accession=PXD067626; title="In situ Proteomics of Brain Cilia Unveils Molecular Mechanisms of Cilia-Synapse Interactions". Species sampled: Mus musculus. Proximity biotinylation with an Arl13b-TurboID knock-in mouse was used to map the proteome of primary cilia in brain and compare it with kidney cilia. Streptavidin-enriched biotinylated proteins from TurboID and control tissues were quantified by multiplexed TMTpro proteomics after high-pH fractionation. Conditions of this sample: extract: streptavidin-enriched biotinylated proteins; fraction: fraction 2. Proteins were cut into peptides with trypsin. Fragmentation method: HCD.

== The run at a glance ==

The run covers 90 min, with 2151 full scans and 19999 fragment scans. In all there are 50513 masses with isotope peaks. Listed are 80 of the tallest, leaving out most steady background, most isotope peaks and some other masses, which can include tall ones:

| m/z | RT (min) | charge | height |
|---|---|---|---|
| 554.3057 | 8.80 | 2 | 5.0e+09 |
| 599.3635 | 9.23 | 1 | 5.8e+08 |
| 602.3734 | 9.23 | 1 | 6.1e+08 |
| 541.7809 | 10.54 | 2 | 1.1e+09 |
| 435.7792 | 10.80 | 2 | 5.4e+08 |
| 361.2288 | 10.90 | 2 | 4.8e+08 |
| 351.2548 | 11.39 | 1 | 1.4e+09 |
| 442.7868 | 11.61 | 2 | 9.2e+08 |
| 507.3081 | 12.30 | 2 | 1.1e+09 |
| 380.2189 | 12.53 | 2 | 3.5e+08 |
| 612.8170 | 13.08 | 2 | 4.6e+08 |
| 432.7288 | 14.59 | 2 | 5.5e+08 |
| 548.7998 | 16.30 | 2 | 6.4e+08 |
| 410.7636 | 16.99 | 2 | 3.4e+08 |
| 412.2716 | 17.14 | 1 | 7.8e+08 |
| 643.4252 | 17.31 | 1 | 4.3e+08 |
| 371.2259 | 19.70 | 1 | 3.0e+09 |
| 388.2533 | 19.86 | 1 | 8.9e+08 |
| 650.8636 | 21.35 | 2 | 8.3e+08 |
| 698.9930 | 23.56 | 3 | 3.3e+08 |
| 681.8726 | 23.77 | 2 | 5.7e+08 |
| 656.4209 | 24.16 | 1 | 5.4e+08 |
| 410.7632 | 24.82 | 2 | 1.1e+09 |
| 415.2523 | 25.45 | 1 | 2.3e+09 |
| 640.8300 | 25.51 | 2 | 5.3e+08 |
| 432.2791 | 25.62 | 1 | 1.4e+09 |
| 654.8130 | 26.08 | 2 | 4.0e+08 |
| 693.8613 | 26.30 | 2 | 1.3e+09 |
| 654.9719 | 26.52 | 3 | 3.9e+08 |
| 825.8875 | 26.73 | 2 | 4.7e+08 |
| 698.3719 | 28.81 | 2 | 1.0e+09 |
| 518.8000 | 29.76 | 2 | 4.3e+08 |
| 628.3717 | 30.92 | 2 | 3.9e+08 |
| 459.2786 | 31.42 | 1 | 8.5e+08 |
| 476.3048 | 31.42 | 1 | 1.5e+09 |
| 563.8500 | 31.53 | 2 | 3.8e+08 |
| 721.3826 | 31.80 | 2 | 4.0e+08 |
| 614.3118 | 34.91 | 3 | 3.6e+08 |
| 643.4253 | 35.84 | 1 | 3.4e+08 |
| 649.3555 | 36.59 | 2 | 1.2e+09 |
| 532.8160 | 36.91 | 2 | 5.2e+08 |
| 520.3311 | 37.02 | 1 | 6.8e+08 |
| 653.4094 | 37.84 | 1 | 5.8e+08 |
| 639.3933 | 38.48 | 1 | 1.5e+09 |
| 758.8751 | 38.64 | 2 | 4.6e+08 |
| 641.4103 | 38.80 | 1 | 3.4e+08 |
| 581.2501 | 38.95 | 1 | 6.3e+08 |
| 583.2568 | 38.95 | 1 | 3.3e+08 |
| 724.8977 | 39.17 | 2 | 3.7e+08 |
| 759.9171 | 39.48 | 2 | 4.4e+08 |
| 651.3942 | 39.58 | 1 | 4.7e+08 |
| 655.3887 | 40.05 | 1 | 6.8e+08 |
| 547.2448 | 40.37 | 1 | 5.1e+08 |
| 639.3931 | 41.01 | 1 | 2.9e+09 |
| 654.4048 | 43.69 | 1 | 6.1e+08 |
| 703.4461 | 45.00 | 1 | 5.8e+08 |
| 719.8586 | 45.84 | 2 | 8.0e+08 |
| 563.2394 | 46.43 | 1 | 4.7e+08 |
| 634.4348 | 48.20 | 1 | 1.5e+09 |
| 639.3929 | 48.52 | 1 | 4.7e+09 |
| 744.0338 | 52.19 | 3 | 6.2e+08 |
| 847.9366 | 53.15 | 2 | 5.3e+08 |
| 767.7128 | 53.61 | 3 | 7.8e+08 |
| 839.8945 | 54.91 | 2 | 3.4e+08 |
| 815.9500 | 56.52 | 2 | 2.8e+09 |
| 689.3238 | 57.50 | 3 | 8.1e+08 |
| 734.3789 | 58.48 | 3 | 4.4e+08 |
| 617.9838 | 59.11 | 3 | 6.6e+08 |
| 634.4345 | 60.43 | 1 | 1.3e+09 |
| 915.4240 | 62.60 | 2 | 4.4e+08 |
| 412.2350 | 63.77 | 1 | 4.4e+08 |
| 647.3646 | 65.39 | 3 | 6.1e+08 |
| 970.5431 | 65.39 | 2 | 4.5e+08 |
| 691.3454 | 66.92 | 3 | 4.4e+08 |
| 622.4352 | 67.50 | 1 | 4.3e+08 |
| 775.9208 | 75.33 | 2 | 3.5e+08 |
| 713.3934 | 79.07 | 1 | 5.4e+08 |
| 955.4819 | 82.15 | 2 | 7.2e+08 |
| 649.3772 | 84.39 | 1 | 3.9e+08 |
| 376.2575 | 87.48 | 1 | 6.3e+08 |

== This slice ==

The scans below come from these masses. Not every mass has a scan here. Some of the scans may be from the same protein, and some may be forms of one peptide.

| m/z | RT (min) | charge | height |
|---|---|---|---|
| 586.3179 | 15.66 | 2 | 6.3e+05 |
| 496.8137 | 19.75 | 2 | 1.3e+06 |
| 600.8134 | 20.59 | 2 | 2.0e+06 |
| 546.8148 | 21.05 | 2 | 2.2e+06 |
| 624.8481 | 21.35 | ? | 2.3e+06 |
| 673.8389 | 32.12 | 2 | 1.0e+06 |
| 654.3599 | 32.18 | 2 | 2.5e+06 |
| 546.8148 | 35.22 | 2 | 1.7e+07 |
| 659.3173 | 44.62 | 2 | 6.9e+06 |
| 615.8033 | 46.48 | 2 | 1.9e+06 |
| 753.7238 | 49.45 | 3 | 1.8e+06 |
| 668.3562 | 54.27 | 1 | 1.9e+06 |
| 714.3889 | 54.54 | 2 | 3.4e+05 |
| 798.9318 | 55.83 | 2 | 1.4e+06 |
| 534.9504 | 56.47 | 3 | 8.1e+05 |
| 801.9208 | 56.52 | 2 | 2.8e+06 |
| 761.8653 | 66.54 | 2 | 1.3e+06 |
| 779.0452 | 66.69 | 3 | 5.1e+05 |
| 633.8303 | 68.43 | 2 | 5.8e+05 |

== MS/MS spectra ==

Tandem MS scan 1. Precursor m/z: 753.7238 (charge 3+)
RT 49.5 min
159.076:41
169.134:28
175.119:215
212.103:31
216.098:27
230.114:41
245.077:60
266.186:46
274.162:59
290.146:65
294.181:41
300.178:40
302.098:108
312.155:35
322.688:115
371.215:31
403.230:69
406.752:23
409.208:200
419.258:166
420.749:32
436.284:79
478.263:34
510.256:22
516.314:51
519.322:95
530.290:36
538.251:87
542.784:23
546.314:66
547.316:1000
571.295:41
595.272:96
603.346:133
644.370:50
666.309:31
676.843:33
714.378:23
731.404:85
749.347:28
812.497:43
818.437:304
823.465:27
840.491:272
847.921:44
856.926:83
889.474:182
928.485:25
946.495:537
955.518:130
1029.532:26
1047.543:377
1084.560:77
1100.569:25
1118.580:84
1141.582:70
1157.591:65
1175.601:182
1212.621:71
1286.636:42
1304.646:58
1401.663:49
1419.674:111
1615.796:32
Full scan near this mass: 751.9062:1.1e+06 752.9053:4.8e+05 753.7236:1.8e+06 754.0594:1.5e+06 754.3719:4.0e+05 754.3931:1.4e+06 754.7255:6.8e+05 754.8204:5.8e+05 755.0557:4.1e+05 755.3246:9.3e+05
Best hit: [+304.2071]-NQPPVDEGATGASQSLLDR
P(correct): 0.99
Labelled peaks:
159.076:41 int TG
169.134:28 none
175.119:215 y_1
212.103:31 int GAT-H2O
216.098:27 int SQ
230.114:41 int GAT
245.077:60 int DE
266.186:46 none
274.162:59 none
290.146:65 y_2
294.181:41 int PPV
300.178:40 none
302.098:108 int DEG
312.155:35 int PVD
322.688:115 none
371.215:31 none
403.230:69 y_3
406.752:23 none
409.208:200 int PPVD
419.258:166 b_1
420.749:32 none
436.284:79 none
478.263:34 none
510.256:22 none
516.314:51 y_4
519.322:95 a_2
530.290:36 b_2-NH3
538.251:87 int PPVDE
542.784:23 none
546.314:66 none
547.316:1000 b_2
571.295:41 none
595.272:96 int PPVDEG
603.346:133 y_5
644.370:50 b_3
666.309:31 none
676.843:33 none
714.378:23 y_6-NH3
731.404:85 y_6
749.347:28 none
812.497:43 a_5
818.437:304 y_7
823.465:27 b_5-NH3
840.491:272 b_5
847.921:44 y_17-H2O++
856.926:83 y_17++
889.474:182 y_8
928.485:25 y_9-H2O
946.495:537 y_9
955.518:130 b_6
1029.532:26 y_10-H2O
1047.543:377 y_10
1084.560:77 b_7
1100.569:25 y_11-H2O
1118.580:84 y_11
1141.582:70 b_8
1157.591:65 y_12-H2O
1175.601:182 y_12
1212.621:71 b_9
1286.636:42 y_13-H2O
1304.646:58 y_13
1401.663:49 y_14-H2O
1419.674:111 y_14
1615.796:32 y_16

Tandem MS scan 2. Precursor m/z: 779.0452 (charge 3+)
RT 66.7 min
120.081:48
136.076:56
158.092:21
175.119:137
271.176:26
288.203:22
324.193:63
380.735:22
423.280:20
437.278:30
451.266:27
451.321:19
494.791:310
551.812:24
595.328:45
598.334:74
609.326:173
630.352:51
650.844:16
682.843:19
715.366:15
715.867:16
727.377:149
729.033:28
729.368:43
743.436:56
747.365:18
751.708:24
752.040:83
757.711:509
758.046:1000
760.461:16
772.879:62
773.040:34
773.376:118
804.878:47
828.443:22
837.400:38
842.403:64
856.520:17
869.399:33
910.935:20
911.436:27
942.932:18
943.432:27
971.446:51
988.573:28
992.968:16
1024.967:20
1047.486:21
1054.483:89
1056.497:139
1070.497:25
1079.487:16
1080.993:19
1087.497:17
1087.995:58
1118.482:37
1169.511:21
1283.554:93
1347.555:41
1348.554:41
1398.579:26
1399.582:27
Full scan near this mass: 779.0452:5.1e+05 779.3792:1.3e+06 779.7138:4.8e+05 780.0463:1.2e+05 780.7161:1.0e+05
Best hit: [+304.2071]-RGEIIDNDM[+15.9949]EDEFYLR
P(correct): 0.99
Labelled peaks:
120.081:48 immonium F
136.076:56 immonium Y
158.092:21 y_1-NH3
175.119:137 y_1
271.176:26 y_2-NH3
288.203:22 y_2
324.193:63 b_3++
380.735:22 b_4++
423.280:20 none
437.278:30 b_5++
451.266:27 y_3
451.321:19 none
494.791:310 b_6++
551.812:24 b_7++
595.328:45 none
598.334:74 y_4
609.326:173 b_8++
630.352:51 b_3-NH3
650.844:16 none
682.843:19 b_9++
715.366:15 none
715.867:16 none
727.377:149 y_5
729.033:28 none
729.368:43 none
743.436:56 b_4-NH3
747.365:18 b_10++
751.708:24 none
752.040:83 none
757.711:509 parent-CH4SO+++
758.046:1000 parent-CH4SO+++ isotope
760.461:16 b_4
772.879:62 none
773.040:34 parent-H2O+++
773.376:118 parent-NH3+++
804.878:47 b_11++
828.443:22 none
837.400:38 none
842.403:64 y_6
856.520:17 b_5-NH3
869.399:33 b_12++
910.935:20 none
911.436:27 none
942.932:18 b_13++
943.432:27 b_13++ isotope
971.446:51 y_7
988.573:28 b_6
992.968:16 none
1024.967:20 none
1047.486:21 none
1054.483:89 y_8-CH4SO
1056.497:139 none
1070.497:25 none
1079.487:16 none
1080.993:19 none
1087.497:17 none
1087.995:58 none
1118.482:37 y_8
1169.511:21 y_9-CH4SO
1283.554:93 y_10-CH4SO
1347.555:41 y_10
1348.554:41 y_10 isotope
1398.579:26 y_11-CH4SO
1399.582:27 y_11-CH4SO isotope

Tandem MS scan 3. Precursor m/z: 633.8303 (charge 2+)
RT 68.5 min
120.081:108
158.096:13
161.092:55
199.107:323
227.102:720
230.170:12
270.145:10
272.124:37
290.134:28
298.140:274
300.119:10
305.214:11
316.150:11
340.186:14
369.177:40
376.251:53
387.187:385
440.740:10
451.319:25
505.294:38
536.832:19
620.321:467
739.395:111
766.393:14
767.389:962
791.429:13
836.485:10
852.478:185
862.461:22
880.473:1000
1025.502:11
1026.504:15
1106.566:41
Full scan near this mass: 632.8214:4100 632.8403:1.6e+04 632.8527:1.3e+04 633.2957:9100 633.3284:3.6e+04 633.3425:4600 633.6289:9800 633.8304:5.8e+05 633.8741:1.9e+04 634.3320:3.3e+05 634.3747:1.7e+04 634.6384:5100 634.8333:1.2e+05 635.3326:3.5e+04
Best hit: [+304.2071]-AEDFLPEAA
P(correct): 0.99
Labelled peaks:
120.081:108 immonium F
158.096:13 none
161.092:55 y_2
199.107:323 int PE-CO
227.102:720 int PE
230.170:12 none
270.145:10 none
272.124:37 y_3-H2O
290.134:28 y_3
298.140:274 int PEA
300.119:10 none
305.214:11 cleaved tag
316.150:11 none
340.186:14 int LPE
369.177:40 y_4-H2O
376.251:53 b_1
387.187:385 y_4
440.740:10 none
451.319:25 none
505.294:38 b_2
536.832:19 none
620.321:467 b_3
739.395:111 a_4
766.393:14 none
767.389:962 b_4
791.429:13 none
836.485:10 none
852.478:185 a_5
862.461:22 b_5-H2O
880.473:1000 b_5
1025.502:11 none
1026.504:15 none
1106.566:41 b_7

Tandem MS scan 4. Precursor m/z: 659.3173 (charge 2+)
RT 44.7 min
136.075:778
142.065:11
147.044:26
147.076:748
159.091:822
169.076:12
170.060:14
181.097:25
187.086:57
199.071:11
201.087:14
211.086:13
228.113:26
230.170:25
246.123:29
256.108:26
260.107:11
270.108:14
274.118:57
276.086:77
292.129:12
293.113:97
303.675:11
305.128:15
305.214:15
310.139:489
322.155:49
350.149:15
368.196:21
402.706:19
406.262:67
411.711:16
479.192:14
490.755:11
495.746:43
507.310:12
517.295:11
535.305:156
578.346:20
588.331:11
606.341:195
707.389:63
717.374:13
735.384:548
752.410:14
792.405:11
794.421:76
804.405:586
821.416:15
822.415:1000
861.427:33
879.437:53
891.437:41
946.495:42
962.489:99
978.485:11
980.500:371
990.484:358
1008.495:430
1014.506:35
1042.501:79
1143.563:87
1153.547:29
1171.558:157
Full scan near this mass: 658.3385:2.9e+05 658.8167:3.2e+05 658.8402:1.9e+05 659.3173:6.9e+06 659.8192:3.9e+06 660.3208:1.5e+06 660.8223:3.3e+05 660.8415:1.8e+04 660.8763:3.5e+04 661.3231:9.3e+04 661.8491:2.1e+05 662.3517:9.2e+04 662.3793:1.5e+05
Best hit: [+304.2071]-TEAESWYQ
P(correct): 0.99
Labelled peaks:
136.075:778 immonium Y
142.065:11 none
147.044:26 none
147.076:748 y_1
159.091:822 immonium W
169.076:12 none
170.060:14 none
181.097:25 none
187.086:57 none
199.071:11 none
201.087:14 int EA
211.086:13 none
228.113:26 none
230.170:25 none
246.123:29 int SW-CO
256.108:26 int SW-H2O
260.107:11 none
270.108:14 none
274.118:57 int SW
276.086:77 none
292.129:12 y_2-H2O
293.113:97 y_2-NH3
303.675:11 none
305.128:15 none
305.214:15 cleaved tag
310.139:489 y_2
322.155:49 int WY-CO
350.149:15 int WY
368.196:21 none
402.706:19 none
406.262:67 b_1
411.711:16 none
479.192:14 y_3-NH3
490.755:11 none
495.746:43 none
507.310:12 a_2
517.295:11 b_2-H2O
535.305:156 b_2
578.346:20 a_3
588.331:11 b_3-H2O
606.341:195 b_3
707.389:63 a_4
717.374:13 b_4-H2O
735.384:548 b_4
752.410:14 none
792.405:11 none
794.421:76 a_5
804.405:586 b_5-H2O
821.416:15 none
822.415:1000 b_5
861.427:33 none
879.437:53 none
891.437:41 none
946.495:42 none
962.489:99 none
978.485:11 none
980.500:371 a_6
990.484:358 b_6-H2O
1008.495:430 b_6
1014.506:35 none
1042.501:79 none
1143.563:87 a_7
1153.547:29 b_7-H2O
1171.558:157 b_7

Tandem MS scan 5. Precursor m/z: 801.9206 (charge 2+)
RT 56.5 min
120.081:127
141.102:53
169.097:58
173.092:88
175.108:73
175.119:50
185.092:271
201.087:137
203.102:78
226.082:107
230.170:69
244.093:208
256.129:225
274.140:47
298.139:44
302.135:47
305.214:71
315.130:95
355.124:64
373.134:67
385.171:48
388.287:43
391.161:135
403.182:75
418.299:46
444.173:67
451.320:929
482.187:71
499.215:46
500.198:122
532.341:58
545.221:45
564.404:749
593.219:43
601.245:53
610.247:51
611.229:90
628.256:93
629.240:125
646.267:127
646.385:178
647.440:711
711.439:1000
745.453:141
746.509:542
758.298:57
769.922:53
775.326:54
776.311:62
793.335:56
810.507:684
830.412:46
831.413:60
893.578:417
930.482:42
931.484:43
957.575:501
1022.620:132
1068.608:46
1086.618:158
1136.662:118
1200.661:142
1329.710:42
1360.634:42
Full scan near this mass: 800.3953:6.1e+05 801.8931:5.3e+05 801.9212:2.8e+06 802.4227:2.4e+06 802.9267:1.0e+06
Best hit: TTAENEFVM[+15.9949]LK[+304.2071]
P(correct): 0.99
Labelled peaks:
120.081:127 immonium F
141.102:53 none
169.097:58 none
173.092:88 int TA
175.108:73 a_2
175.119:50 none
185.092:271 b_2-H2O
201.087:137 int AE
203.102:78 b_2
226.082:107 int EN-H2O
230.170:69 none
244.093:208 int EN
256.129:225 b_3-H2O
274.140:47 b_3
298.139:44 none
302.135:47 int TAE
305.214:71 cleaved tag
315.130:95 int AEN
355.124:64 int ENE-H2O
373.134:67 int ENE
385.171:48 b_4-H2O
388.287:43 none
391.161:135 int NEF
403.182:75 b_4
418.299:46 none
444.173:67 int AENE
451.320:929 y_1
482.187:71 none
499.215:46 b_5-H2O
500.198:122 b_5-NH3
532.341:58 none
545.221:45 none
564.404:749 y_2
593.219:43 none
601.245:53 none
610.247:51 none
611.229:90 none
628.256:93 b_6-H2O
629.240:125 b_6-NH3
646.267:127 b_6
646.385:178 none
647.440:711 y_3-CH4SO
711.439:1000 y_3
745.453:141 none
746.509:542 y_4-CH4SO
758.298:57 none
769.922:53 parent-CH4SO++
775.326:54 b_7-H2O
776.311:62 b_7-NH3
793.335:56 b_7
810.507:684 y_4
830.412:46 none
831.413:60 none
893.578:417 y_5-CH4SO
930.482:42 none
931.484:43 none
957.575:501 y_5
1022.620:132 y_6-CH4SO
1068.608:46 y_6-H2O
1086.618:158 y_6
1136.662:118 y_7-CH4SO
1200.661:142 y_7
1329.710:42 y_8
1360.634:42 none

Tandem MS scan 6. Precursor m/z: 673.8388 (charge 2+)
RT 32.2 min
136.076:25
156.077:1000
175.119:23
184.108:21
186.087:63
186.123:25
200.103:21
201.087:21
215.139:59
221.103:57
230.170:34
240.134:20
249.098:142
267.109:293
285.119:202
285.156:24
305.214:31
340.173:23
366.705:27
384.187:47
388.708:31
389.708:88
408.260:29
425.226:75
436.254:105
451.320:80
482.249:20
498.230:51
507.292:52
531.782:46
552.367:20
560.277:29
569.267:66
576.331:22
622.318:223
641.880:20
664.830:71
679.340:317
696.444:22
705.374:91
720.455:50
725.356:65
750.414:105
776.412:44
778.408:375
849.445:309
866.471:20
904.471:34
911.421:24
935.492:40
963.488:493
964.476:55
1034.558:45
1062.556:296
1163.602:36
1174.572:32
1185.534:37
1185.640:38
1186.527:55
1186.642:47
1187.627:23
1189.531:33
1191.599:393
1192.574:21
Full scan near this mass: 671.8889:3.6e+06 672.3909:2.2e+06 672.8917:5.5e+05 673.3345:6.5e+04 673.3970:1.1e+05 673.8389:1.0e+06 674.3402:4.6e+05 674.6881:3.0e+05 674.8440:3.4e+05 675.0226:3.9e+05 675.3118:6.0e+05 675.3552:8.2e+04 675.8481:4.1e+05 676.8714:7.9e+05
Best hit: [+304.2071]-MADGVANVEH
P(correct): 0.99
Labelled peaks:
136.076:25 none
156.077:1000 y_1
175.119:23 none
184.108:21 none
186.087:63 int AN
186.123:25 none
200.103:21 none
201.087:21 none
215.139:59 none
221.103:57 none
230.170:34 none
240.134:20 none
249.098:142 none
267.109:293 y_2-H2O
285.119:202 y_2
285.156:24 int VAN
305.214:31 cleaved tag
340.173:23 none
366.705:27 none
384.187:47 y_3
388.708:31 none
389.708:88 none
408.260:29 a_1
425.226:75 none
436.254:105 b_1
451.320:80 none
482.249:20 none
498.230:51 y_4
507.292:52 b_2
531.782:46 none
552.367:20 none
560.277:29 none
569.267:66 y_5
576.331:22 none
622.318:223 b_3
641.880:20 none
664.830:71 parent-H2O++
679.340:317 b_4
696.444:22 none
705.374:91 none
720.455:50 none
725.356:65 y_7
750.414:105 a_5
776.412:44 none
778.408:375 b_5
849.445:309 b_6
866.471:20 none
904.471:34 none
911.421:24 y_9
935.492:40 a_7
963.488:493 b_7
964.476:55 none
1034.558:45 a_8
1062.556:296 b_8
1163.602:36 a_9
1174.572:32 b_9-NH3
1185.534:37 none
1185.640:38 none
1186.527:55 none
1186.642:47 none
1187.627:23 none
1189.531:33 none
1191.599:393 b_9
1192.574:21 none

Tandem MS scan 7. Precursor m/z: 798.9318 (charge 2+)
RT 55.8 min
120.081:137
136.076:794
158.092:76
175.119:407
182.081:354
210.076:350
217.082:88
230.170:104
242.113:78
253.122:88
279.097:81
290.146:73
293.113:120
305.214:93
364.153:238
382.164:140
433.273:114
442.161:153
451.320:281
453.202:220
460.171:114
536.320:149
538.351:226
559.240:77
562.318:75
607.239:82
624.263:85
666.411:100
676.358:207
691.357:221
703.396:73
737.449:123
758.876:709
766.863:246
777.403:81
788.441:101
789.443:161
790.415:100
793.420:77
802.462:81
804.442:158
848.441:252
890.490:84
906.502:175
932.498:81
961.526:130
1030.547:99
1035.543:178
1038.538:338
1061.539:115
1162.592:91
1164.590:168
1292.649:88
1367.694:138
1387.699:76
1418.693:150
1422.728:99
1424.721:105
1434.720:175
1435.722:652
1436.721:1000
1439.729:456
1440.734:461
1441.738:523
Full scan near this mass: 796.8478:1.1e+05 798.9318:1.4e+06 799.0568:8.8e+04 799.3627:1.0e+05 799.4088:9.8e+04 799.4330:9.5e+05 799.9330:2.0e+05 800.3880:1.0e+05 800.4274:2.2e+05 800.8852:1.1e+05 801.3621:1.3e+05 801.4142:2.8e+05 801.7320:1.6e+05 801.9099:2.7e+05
Best hit: [+304.2071]-QEEIQETFIR
P(correct): 0.99
Labelled peaks:
120.081:137 immonium F
136.076:794 none
158.092:76 y_1-NH3
175.119:407 y_1
182.081:354 none
210.076:350 none
217.082:88 none
230.170:104 none
242.113:78 none
253.122:88 none
279.097:81 none
290.146:73 none
293.113:120 none
305.214:93 cleaved tag
364.153:238 none
382.164:140 none
433.273:114 b_1
442.161:153 none
451.320:281 none
453.202:220 none
460.171:114 none
536.320:149 y_4
538.351:226 none
559.240:77 none
562.318:75 b_2
607.239:82 none
624.263:85 none
666.411:100 none
676.358:207 none
691.357:221 b_3
703.396:73 none
737.449:123 none
758.876:709 none
766.863:246 none
777.403:81 none
788.441:101 none
789.443:161 none
790.415:100 parent-NH3++
793.420:77 y_6
802.462:81 none
804.442:158 b_4
848.441:252 none
890.490:84 none
906.502:175 y_7
932.498:81 b_5
961.526:130 none
1030.547:99 none
1035.543:178 y_8
1038.538:338 none
1061.539:115 b_6
1162.592:91 b_7
1164.590:168 y_9
1292.649:88 none
1367.694:138 none
1387.699:76 none
1418.693:150 none
1422.728:99 b_9
1424.721:105 none
1434.720:175 none
1435.722:652 none
1436.721:1000 none
1439.729:456 none
1440.734:461 none
1441.738:523 none

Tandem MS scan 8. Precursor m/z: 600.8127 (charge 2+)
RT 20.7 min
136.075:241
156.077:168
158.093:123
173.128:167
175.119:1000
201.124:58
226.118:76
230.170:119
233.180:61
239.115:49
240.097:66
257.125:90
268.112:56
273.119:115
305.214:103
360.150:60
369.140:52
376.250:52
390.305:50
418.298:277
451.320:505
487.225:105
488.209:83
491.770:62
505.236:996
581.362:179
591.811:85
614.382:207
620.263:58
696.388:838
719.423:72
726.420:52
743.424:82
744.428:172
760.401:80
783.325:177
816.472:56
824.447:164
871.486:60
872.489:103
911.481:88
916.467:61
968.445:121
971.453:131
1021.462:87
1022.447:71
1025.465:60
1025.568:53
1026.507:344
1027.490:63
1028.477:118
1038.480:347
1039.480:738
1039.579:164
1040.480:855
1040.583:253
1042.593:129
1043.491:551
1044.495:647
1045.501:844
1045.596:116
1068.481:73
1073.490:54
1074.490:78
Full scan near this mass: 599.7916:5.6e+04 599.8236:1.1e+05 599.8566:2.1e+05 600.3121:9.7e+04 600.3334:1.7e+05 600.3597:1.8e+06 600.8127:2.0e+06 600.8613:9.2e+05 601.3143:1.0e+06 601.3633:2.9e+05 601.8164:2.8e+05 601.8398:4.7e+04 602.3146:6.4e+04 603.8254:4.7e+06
Best hit: [+304.2071]-IYDQSDR
P(correct): 0.99
Labelled peaks:
136.075:241 immonium Y
156.077:168 none
158.093:123 y_1-NH3
173.128:167 none
175.119:1000 y_1
201.124:58 none
226.118:76 none
230.170:119 none
233.180:61 none
239.115:49 none
240.097:66 none
257.125:90 none
268.112:56 none
273.119:115 y_2-NH3
305.214:103 cleaved tag
360.150:60 y_3-NH3
369.140:52 none
376.250:52 none
390.305:50 a_1
418.298:277 b_1
451.320:505 none
487.225:105 y_4-H2O
488.209:83 y_4-NH3
491.770:62 none
505.236:996 y_4
581.362:179 b_2
591.811:85 parent-H2O++
614.382:207 none
620.263:58 y_5
696.388:838 b_3
719.423:72 none
726.420:52 none
743.424:82 none
744.428:172 none
760.401:80 none
783.325:177 y_6
816.472:56 none
824.447:164 b_4
871.486:60 none
872.489:103 none
911.481:88 b_5
916.467:61 none
968.445:121 none
971.453:131 none
1021.462:87 none
1022.447:71 none
1025.465:60 none
1025.568:53 none
1026.507:344 b_6
1027.490:63 none
1028.477:118 none
1038.480:347 none
1039.480:738 none
1039.579:164 none
1040.480:855 none
1040.583:253 none
1042.593:129 none
1043.491:551 none
1044.495:647 none
1045.501:844 none
1045.596:116 none
1068.481:73 none
1073.490:54 none
1074.490:78 none

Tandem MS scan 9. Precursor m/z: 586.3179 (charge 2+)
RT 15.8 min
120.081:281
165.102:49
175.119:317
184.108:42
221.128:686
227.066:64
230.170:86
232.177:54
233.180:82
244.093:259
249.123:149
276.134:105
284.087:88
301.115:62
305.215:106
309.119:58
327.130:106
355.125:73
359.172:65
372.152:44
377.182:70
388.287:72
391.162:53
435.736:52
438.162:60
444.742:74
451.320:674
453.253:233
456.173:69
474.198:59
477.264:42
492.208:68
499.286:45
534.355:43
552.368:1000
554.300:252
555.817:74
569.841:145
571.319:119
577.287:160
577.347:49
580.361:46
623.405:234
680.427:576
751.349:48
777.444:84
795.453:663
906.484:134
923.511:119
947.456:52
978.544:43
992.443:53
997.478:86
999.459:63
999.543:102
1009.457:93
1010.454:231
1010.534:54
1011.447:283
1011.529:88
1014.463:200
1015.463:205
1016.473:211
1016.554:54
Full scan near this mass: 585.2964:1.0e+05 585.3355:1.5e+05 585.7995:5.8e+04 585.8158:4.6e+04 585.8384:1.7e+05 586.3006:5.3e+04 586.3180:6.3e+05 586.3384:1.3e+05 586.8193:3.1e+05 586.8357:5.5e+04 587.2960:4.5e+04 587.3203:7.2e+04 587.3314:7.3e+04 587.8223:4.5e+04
Best hit: TFQDGATK[+304.2071]
P(correct): 0.99
Labelled peaks:
120.081:281 immonium F
165.102:49 none
175.119:317 none
184.108:42 none
221.128:686 a_2
227.066:64 none
230.170:86 none
232.177:54 none
233.180:82 none
244.093:259 int QD
249.123:149 b_2
276.134:105 int FQ
284.087:88 none
301.115:62 int QDG
305.215:106 cleaved tag
309.119:58 none
327.130:106 none
355.125:73 none
359.172:65 b_3-H2O
372.152:44 int QDGA
377.182:70 b_3
388.287:72 none
391.162:53 int FQD
435.736:52 none
438.162:60 none
444.742:74 none
451.320:674 y_1
453.253:233 y_6-H2O++
456.173:69 none
474.198:59 b_4-H2O
477.264:42 none
492.208:68 b_4
499.286:45 none
534.355:43 y_2-H2O
552.368:1000 y_2
554.300:252 none
555.817:74 none
569.841:145 none
571.319:119 none
577.287:160 none
577.347:49 none
580.361:46 none
623.405:234 y_3
680.427:576 y_4
751.349:48 none
777.444:84 y_5-H2O
795.453:663 y_5
906.484:134 y_6-NH3
923.511:119 y_6
947.456:52 none
978.544:43 none
992.443:53 none
997.478:86 none
999.459:63 none
999.543:102 none
1009.457:93 none
1010.454:231 none
1010.534:54 none
1011.447:283 none
1011.529:88 none
1014.463:200 none
1015.463:205 none
1016.473:211 none
1016.554:54 none

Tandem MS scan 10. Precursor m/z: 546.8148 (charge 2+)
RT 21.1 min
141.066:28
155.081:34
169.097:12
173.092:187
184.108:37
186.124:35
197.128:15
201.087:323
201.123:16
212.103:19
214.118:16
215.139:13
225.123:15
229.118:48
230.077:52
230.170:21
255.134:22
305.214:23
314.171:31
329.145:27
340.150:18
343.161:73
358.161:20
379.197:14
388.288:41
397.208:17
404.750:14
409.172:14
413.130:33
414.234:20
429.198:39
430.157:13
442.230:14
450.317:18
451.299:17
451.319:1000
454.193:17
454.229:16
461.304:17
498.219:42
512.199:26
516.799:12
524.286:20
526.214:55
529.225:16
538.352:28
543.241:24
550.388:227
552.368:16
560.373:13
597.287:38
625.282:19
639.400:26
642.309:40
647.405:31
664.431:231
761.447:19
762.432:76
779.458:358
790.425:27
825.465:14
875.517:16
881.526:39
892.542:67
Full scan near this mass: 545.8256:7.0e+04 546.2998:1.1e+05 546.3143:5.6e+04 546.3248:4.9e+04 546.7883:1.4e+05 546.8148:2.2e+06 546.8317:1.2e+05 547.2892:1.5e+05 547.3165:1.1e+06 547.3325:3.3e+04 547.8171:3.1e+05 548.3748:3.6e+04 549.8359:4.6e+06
Best hit: AEIDNVK[+304.2071]
P(correct): 0.95
Labelled peaks:
141.066:28 none
155.081:34 none
169.097:12 none
173.092:187 a_2
184.108:37 none
186.124:35 int NV-CO
197.128:15 none
201.087:323 b_2
201.123:16 int ID-CO
212.103:19 none
214.118:16 int NV
215.139:13 none
225.123:15 none
229.118:48 int ID
230.077:52 int DN
230.170:21 none
255.134:22 none
305.214:23 cleaved tag
314.171:31 b_3
329.145:27 int DNV
340.150:18 int EID-H2O
343.161:73 int IDN
358.161:20 int EID
379.197:14 none
388.288:41 none
397.208:17 none
404.750:14 none
409.172:14 none
413.130:33 none
414.234:20 none
429.198:39 b_4
430.157:13 none
442.230:14 int IDNV
450.317:18 none
451.299:17 none
451.319:1000 y_1
454.193:17 none
454.229:16 none
461.304:17 none
498.219:42 none
512.199:26 none
516.799:12 none
524.286:20 none
526.214:55 b_5-NH3
529.225:16 none
538.352:28 none
543.241:24 b_5
550.388:227 y_2
552.368:16 none
560.373:13 none
597.287:38 none
625.282:19 b_6-NH3
639.400:26 none
642.309:40 b_6
647.405:31 y_3-NH3
664.431:231 y_3
761.447:19 y_4-H2O
762.432:76 y_4-NH3
779.458:358 y_4
790.425:27 none
825.465:14 none
875.517:16 y_5-NH3
881.526:39 none
892.542:67 y_5

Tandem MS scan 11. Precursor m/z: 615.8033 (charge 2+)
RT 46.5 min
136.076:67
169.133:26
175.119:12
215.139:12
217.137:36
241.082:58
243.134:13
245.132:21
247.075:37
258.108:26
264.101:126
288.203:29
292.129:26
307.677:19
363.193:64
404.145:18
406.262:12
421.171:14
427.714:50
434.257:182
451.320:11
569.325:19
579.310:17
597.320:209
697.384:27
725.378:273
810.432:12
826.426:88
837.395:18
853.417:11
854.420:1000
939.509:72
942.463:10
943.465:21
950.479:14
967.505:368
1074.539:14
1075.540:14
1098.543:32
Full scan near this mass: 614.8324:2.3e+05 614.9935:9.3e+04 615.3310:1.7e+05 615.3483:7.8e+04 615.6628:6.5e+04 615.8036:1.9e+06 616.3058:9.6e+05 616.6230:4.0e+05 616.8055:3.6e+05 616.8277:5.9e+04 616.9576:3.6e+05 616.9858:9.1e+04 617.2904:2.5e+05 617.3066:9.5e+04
Best hit: [+304.2071]-EYQELMN
P(correct): 0.99
Labelled peaks:
136.076:67 immonium Y
169.133:26 none
175.119:12 none
215.139:12 int EL-CO
217.137:36 int LM-CO
241.082:58 none
243.134:13 int EL
245.132:21 int LM
247.075:37 y_2-NH3
258.108:26 int QE
264.101:126 y_2
288.203:29 none
292.129:26 int YQ
307.677:19 none
363.193:64 none
404.145:18 none
406.262:12 a_1
421.171:14 int YQE
427.714:50 none
434.257:182 b_1
451.320:11 none
569.325:19 a_2
579.310:17 b_2-H2O
597.320:209 b_2
697.384:27 a_3
725.378:273 b_3
810.432:12 none
826.426:88 a_4
837.395:18 b_4-NH3
853.417:11 none
854.420:1000 b_4
939.509:72 a_5
942.463:10 none
943.465:21 none
950.479:14 b_5-NH3
967.505:368 b_5
1074.539:14 none
1075.540:14 none
1098.543:32 b_6

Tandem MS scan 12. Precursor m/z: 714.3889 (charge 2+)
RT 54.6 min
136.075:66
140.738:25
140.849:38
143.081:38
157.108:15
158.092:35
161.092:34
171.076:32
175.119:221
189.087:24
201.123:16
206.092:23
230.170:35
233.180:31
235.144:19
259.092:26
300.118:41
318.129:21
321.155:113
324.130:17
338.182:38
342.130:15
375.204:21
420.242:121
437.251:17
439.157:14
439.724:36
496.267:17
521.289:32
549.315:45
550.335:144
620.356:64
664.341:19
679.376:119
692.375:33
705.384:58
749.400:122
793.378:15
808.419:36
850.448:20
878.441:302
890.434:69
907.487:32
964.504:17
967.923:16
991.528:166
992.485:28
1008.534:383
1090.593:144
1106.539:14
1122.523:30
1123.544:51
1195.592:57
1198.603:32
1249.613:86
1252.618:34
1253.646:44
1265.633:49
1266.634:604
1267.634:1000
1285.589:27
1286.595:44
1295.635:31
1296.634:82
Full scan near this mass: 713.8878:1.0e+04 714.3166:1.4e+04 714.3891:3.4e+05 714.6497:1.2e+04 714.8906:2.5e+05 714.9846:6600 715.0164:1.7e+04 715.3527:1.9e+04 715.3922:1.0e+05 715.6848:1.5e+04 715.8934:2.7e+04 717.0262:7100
Best hit: [+304.2071]-DTVEEIVYR
P(correct): 0.99
Labelled peaks:
136.075:66 immonium Y
140.738:25 none
140.849:38 none
143.081:38 none
157.108:15 y_1-H2O
158.092:35 y_1-NH3
161.092:34 none
171.076:32 none
175.119:221 y_1
189.087:24 none
201.123:16 int TV
206.092:23 none
230.170:35 none
233.180:31 none
235.144:19 none
259.092:26 int EE
300.118:41 none
318.129:21 none
321.155:113 y_2-NH3
324.130:17 none
338.182:38 y_2
342.130:15 none
375.204:21 none
420.242:121 b_1
437.251:17 y_3
439.157:14 none
439.724:36 none
496.267:17 none
521.289:32 b_2
549.315:45 none
550.335:144 y_4
620.356:64 b_3
664.341:19 none
679.376:119 y_5
692.375:33 none
705.384:58 parent-H2O++
749.400:122 b_4
793.378:15 none
808.419:36 y_6
850.448:20 a_5
878.441:302 b_5
890.434:69 none
907.487:32 y_7
964.504:17 none
967.923:16 none
991.528:166 b_6
992.485:28 none
1008.534:383 y_8
1090.593:144 b_7
1106.539:14 none
1122.523:30 none
1123.544:51 none
1195.592:57 none
1198.603:32 none
1249.613:86 none
1252.618:34 none
1253.646:44 b_8
1265.633:49 none
1266.634:604 none
1267.634:1000 none
1285.589:27 none
1286.595:44 none
1295.635:31 none
1296.634:82 none

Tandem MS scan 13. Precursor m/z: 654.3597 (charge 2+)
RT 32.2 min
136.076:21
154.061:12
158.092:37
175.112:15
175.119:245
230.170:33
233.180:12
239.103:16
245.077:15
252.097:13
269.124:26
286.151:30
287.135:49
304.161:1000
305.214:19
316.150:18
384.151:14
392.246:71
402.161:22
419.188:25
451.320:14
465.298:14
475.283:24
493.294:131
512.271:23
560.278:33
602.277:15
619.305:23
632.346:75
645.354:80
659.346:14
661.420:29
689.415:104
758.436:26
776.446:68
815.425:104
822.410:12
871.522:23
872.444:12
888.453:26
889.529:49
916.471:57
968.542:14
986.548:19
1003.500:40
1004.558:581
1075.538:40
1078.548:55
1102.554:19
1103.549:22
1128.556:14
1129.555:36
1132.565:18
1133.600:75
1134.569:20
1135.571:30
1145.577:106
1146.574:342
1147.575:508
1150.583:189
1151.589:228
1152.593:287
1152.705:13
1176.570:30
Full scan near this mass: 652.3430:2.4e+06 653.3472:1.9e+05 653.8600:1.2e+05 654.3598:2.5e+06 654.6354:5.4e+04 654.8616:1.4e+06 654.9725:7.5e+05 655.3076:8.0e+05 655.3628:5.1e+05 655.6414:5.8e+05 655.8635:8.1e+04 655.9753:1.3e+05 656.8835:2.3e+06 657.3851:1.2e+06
Best hit: [+304.2071]-STPVSLDER
P(correct): 0.99
Labelled peaks:
136.076:21 none
154.061:12 none
158.092:37 y_1-NH3
175.112:15 none
175.119:245 y_1
230.170:33 none
233.180:12 none
239.103:16 none
245.077:15 int DE
252.097:13 none
269.124:26 none
286.151:30 y_2-H2O
287.135:49 y_2-NH3
304.161:1000 y_2
305.214:19 cleaved tag
316.150:18 int SLD
384.151:14 none
392.246:71 b_1
402.161:22 y_3-NH3
419.188:25 y_3
451.320:14 none
465.298:14 a_2
475.283:24 b_2-H2O
493.294:131 b_2
512.271:23 int PVSLD
560.278:33 none
602.277:15 y_5-NH3
619.305:23 y_5
632.346:75 none
645.354:80 parent-H2O++
659.346:14 none
661.420:29 a_4
689.415:104 b_4
758.436:26 b_5-H2O
776.446:68 b_5
815.425:104 y_7
822.410:12 none
871.522:23 b_6-H2O
872.444:12 none
888.453:26 none
889.529:49 b_6
916.471:57 y_8
968.542:14 none
986.548:19 b_7-H2O
1003.500:40 none
1004.558:581 b_7
1075.538:40 none
1078.548:55 none
1102.554:19 none
1103.549:22 none
1128.556:14 none
1129.555:36 none
1132.565:18 none
1133.600:75 b_8
1134.569:20 none
1135.571:30 none
1145.577:106 none
1146.574:342 none
1147.575:508 none
1150.583:189 none
1151.589:228 none
1152.593:287 none
1152.705:13 none
1176.570:30 none

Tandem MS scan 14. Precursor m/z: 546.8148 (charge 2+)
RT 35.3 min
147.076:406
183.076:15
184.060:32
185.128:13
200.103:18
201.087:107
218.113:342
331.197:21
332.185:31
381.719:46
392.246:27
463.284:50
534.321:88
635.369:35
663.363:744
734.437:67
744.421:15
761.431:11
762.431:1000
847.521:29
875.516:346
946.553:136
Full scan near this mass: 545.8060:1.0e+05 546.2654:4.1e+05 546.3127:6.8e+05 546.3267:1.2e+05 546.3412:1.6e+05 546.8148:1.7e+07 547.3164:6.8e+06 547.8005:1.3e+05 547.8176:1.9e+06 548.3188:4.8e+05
Best hit: [+304.2071]-SAAEVIAQ
P(correct): 0.99
Labelled peaks:
147.076:406 y_1
183.076:15 none
184.060:32 none
185.128:13 int IA
200.103:18 y_2-H2O
201.087:107 y_2-NH3
218.113:342 y_2
331.197:21 y_3
332.185:31 none
381.719:46 none
392.246:27 b_1
463.284:50 b_2
534.321:88 b_3
635.369:35 a_4
663.363:744 b_4
734.437:67 a_5
744.421:15 b_5-H2O
761.431:11 none
762.431:1000 b_5
847.521:29 a_6
875.516:346 b_6
946.553:136 b_7

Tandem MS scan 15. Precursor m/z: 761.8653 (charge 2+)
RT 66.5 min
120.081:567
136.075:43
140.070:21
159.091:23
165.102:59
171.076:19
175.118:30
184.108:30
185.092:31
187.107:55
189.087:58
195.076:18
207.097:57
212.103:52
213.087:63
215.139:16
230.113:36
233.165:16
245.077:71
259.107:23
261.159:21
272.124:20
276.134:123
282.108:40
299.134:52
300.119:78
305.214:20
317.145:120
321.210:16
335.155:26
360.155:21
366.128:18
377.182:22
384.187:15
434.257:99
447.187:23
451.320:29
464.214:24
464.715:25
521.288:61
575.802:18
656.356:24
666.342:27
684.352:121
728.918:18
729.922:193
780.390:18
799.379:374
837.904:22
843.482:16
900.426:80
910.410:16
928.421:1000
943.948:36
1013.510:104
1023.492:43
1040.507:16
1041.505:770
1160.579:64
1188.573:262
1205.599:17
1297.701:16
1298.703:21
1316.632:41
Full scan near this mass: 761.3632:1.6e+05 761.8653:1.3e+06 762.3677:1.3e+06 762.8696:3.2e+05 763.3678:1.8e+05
Best hit: [+304.2071]-ESYDELFQTS
P(correct): 0.99
Labelled peaks:
120.081:567 immonium F
136.075:43 immonium Y
140.070:21 none
159.091:23 none
165.102:59 none
171.076:19 none
175.118:30 none
184.108:30 none
185.092:31 none
187.107:55 none
189.087:58 y_2-H2O
195.076:18 none
207.097:57 y_2
212.103:52 int QT-H2O
213.087:63 none
215.139:16 none
230.113:36 int QT
233.165:16 int LF-CO
245.077:71 int DE
259.107:23 none
261.159:21 int LF
272.124:20 none
276.134:123 int FQ
282.108:40 none
299.134:52 none
300.119:78 none
305.214:20 cleaved tag
317.145:120 y_3-H2O
321.210:16 none
335.155:26 y_3
360.155:21 none
366.128:18 int SYD
377.182:22 int FQT
384.187:15 none
434.257:99 b_1
447.187:23 none
451.320:29 none
464.214:24 y_4-H2O
464.715:25 none
521.288:61 b_2
575.802:18 none
656.356:24 a_3
666.342:27 b_3-H2O
684.352:121 b_3
728.918:18 none
729.922:193 none
780.390:18 none
799.379:374 b_4
837.904:22 none
843.482:16 none
900.426:80 a_5
910.410:16 b_5-H2O
928.421:1000 b_5
943.948:36 none
1013.510:104 a_6
1023.492:43 b_6-H2O
1040.507:16 none
1041.505:770 b_6
1160.579:64 a_7
1188.573:262 b_7
1205.599:17 none
1297.701:16 none
1298.703:21 none
1316.632:41 b_8

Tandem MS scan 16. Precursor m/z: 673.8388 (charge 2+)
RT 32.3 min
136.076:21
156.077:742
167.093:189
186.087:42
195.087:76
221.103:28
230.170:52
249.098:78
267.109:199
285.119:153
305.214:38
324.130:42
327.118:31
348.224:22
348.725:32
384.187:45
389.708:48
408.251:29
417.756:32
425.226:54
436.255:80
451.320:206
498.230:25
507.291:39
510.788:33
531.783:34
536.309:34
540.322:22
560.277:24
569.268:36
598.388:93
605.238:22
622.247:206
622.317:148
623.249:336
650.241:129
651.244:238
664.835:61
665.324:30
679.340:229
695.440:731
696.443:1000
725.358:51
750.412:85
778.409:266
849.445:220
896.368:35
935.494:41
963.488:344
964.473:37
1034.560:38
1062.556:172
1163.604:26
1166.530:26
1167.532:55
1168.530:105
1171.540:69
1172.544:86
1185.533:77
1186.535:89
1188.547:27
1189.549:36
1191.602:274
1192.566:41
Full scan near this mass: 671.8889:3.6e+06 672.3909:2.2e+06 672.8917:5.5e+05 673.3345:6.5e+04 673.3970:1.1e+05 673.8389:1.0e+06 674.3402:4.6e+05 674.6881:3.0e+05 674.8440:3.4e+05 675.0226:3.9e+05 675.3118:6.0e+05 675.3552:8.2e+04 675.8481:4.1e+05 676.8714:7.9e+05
The same precursor as scan 6 and at about the same time. The peaks in common include that scan's b_8, b_9, y_1, y_2, y_3, y_4, y_5 and y_7.
Best hit: [+304.2071]-MADGVANVEH
P(correct): 0.99
Labelled peaks:
136.076:21 none
156.077:742 y_1
167.093:189 none
186.087:42 none
195.087:76 none
221.103:28 none
230.170:52 none
249.098:78 none
267.109:199 y_2-H2O
285.119:153 y_2
305.214:38 cleaved tag
324.130:42 none
327.118:31 none
348.224:22 none
348.725:32 none
384.187:45 y_3
389.708:48 none
408.251:29 none
417.756:32 none
425.226:54 none
436.255:80 b_1
451.320:206 none
498.230:25 y_4
507.291:39 b_2
510.788:33 none
531.783:34 none
536.309:34 none
540.322:22 none
560.277:24 none
569.268:36 y_5
598.388:93 none
605.238:22 none
622.247:206 none
622.317:148 b_3
623.249:336 none
650.241:129 none
651.244:238 none
664.835:61 parent-H2O++
665.324:30 parent-NH3++
679.340:229 b_4
695.440:731 none
696.443:1000 none
725.358:51 y_7
750.412:85 a_5
778.409:266 b_5
849.445:220 b_6
896.368:35 none
935.494:41 a_7
963.488:344 b_7
964.473:37 none
1034.560:38 a_8
1062.556:172 b_8
1163.604:26 a_9
1166.530:26 none
1167.532:55 none
1168.530:105 none
1171.540:69 none
1172.544:86 none
1185.533:77 none
1186.535:89 none
1188.547:27 none
1189.549:36 none
1191.602:274 b_9
1192.566:41 none

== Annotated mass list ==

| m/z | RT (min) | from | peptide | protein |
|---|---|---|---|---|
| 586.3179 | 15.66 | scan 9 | TFQDGATK[+304.2071] | Clasp2 (or a close relative) |
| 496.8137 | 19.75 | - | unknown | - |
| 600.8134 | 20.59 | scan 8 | [+304.2071]-IYDQSDR | Dpysl2 |
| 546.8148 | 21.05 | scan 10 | AEIDNVK[+304.2071] | KRT5 of Homo sapiens (or a close relative), a contaminant |
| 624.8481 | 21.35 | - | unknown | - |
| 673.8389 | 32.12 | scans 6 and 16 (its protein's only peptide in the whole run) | [+304.2071]-MADGVANVEH | Nt5c3a (rests on one peptide) |
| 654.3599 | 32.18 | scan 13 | [+304.2071]-STPVSLDER | Dmxl1 |
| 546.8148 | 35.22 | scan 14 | [+304.2071]-SAAEVIAQ | Dpysl2 |
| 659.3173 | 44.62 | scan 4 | [+304.2071]-TEAESWYQ | KRT5 of Homo sapiens (or a close relative), a contaminant |
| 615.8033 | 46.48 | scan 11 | [+304.2071]-EYQELMN | KRT5 of Homo sapiens (or a close relative), a contaminant |
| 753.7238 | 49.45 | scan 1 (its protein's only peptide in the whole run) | [+304.2071]-NQPPVDEGATGASQSLLDR | Sdc1 (rests on one peptide) |
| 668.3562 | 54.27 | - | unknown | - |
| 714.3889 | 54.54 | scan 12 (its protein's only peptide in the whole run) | [+304.2071]-DTVEEIVYR | Chd1l (rests on one peptide) |
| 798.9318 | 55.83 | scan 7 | [+304.2071]-QEEIQETFIR | Dmxl1 |
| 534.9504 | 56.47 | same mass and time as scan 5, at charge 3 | TTAENEFVM[+15.9949]LK[+304.2071] | KRT5 of Homo sapiens (or a close relative), a contaminant |
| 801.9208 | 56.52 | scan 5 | TTAENEFVM[+15.9949]LK[+304.2071] | KRT5 of Homo sapiens (or a close relative), a contaminant |
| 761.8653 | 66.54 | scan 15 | [+304.2071]-ESYDELFQTS | Dmxl1 |
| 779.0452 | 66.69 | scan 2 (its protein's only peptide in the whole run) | [+304.2071]-RGEIIDNDM[+15.9949]EDEFYLR | Ctnnbl1 (rests on one peptide) |
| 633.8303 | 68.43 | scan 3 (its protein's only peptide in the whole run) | [+304.2071]-AEDFLPEAA | Bltp3b (rests on one peptide) |

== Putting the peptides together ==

- Scans 4, 5, 10 and 11: 4 peptides of Keratin, type II cytoskeletal 5 (KRT5, P13647, Homo sapiens), a common contaminant. These scans cover residues 266-276, 355-362, 398-404 and 452-458 of its 590 residues. 1 of the peptides could also come from a close relative.
- Scans 7, 13 and 15: 3 peptides of DmX-like protein 1 (Dmxl1, Q6PNC0). These scans cover residues 889-897, 1439-1448 and 2587-2596 of its 3013 residues.
- Scans 8 and 14: 2 peptides of Dihydropyrimidinase-related protein 2 (Dpysl2, A0AAQ4VMY7). These scans cover residues 111-117 and 360-367 of its 673 residues.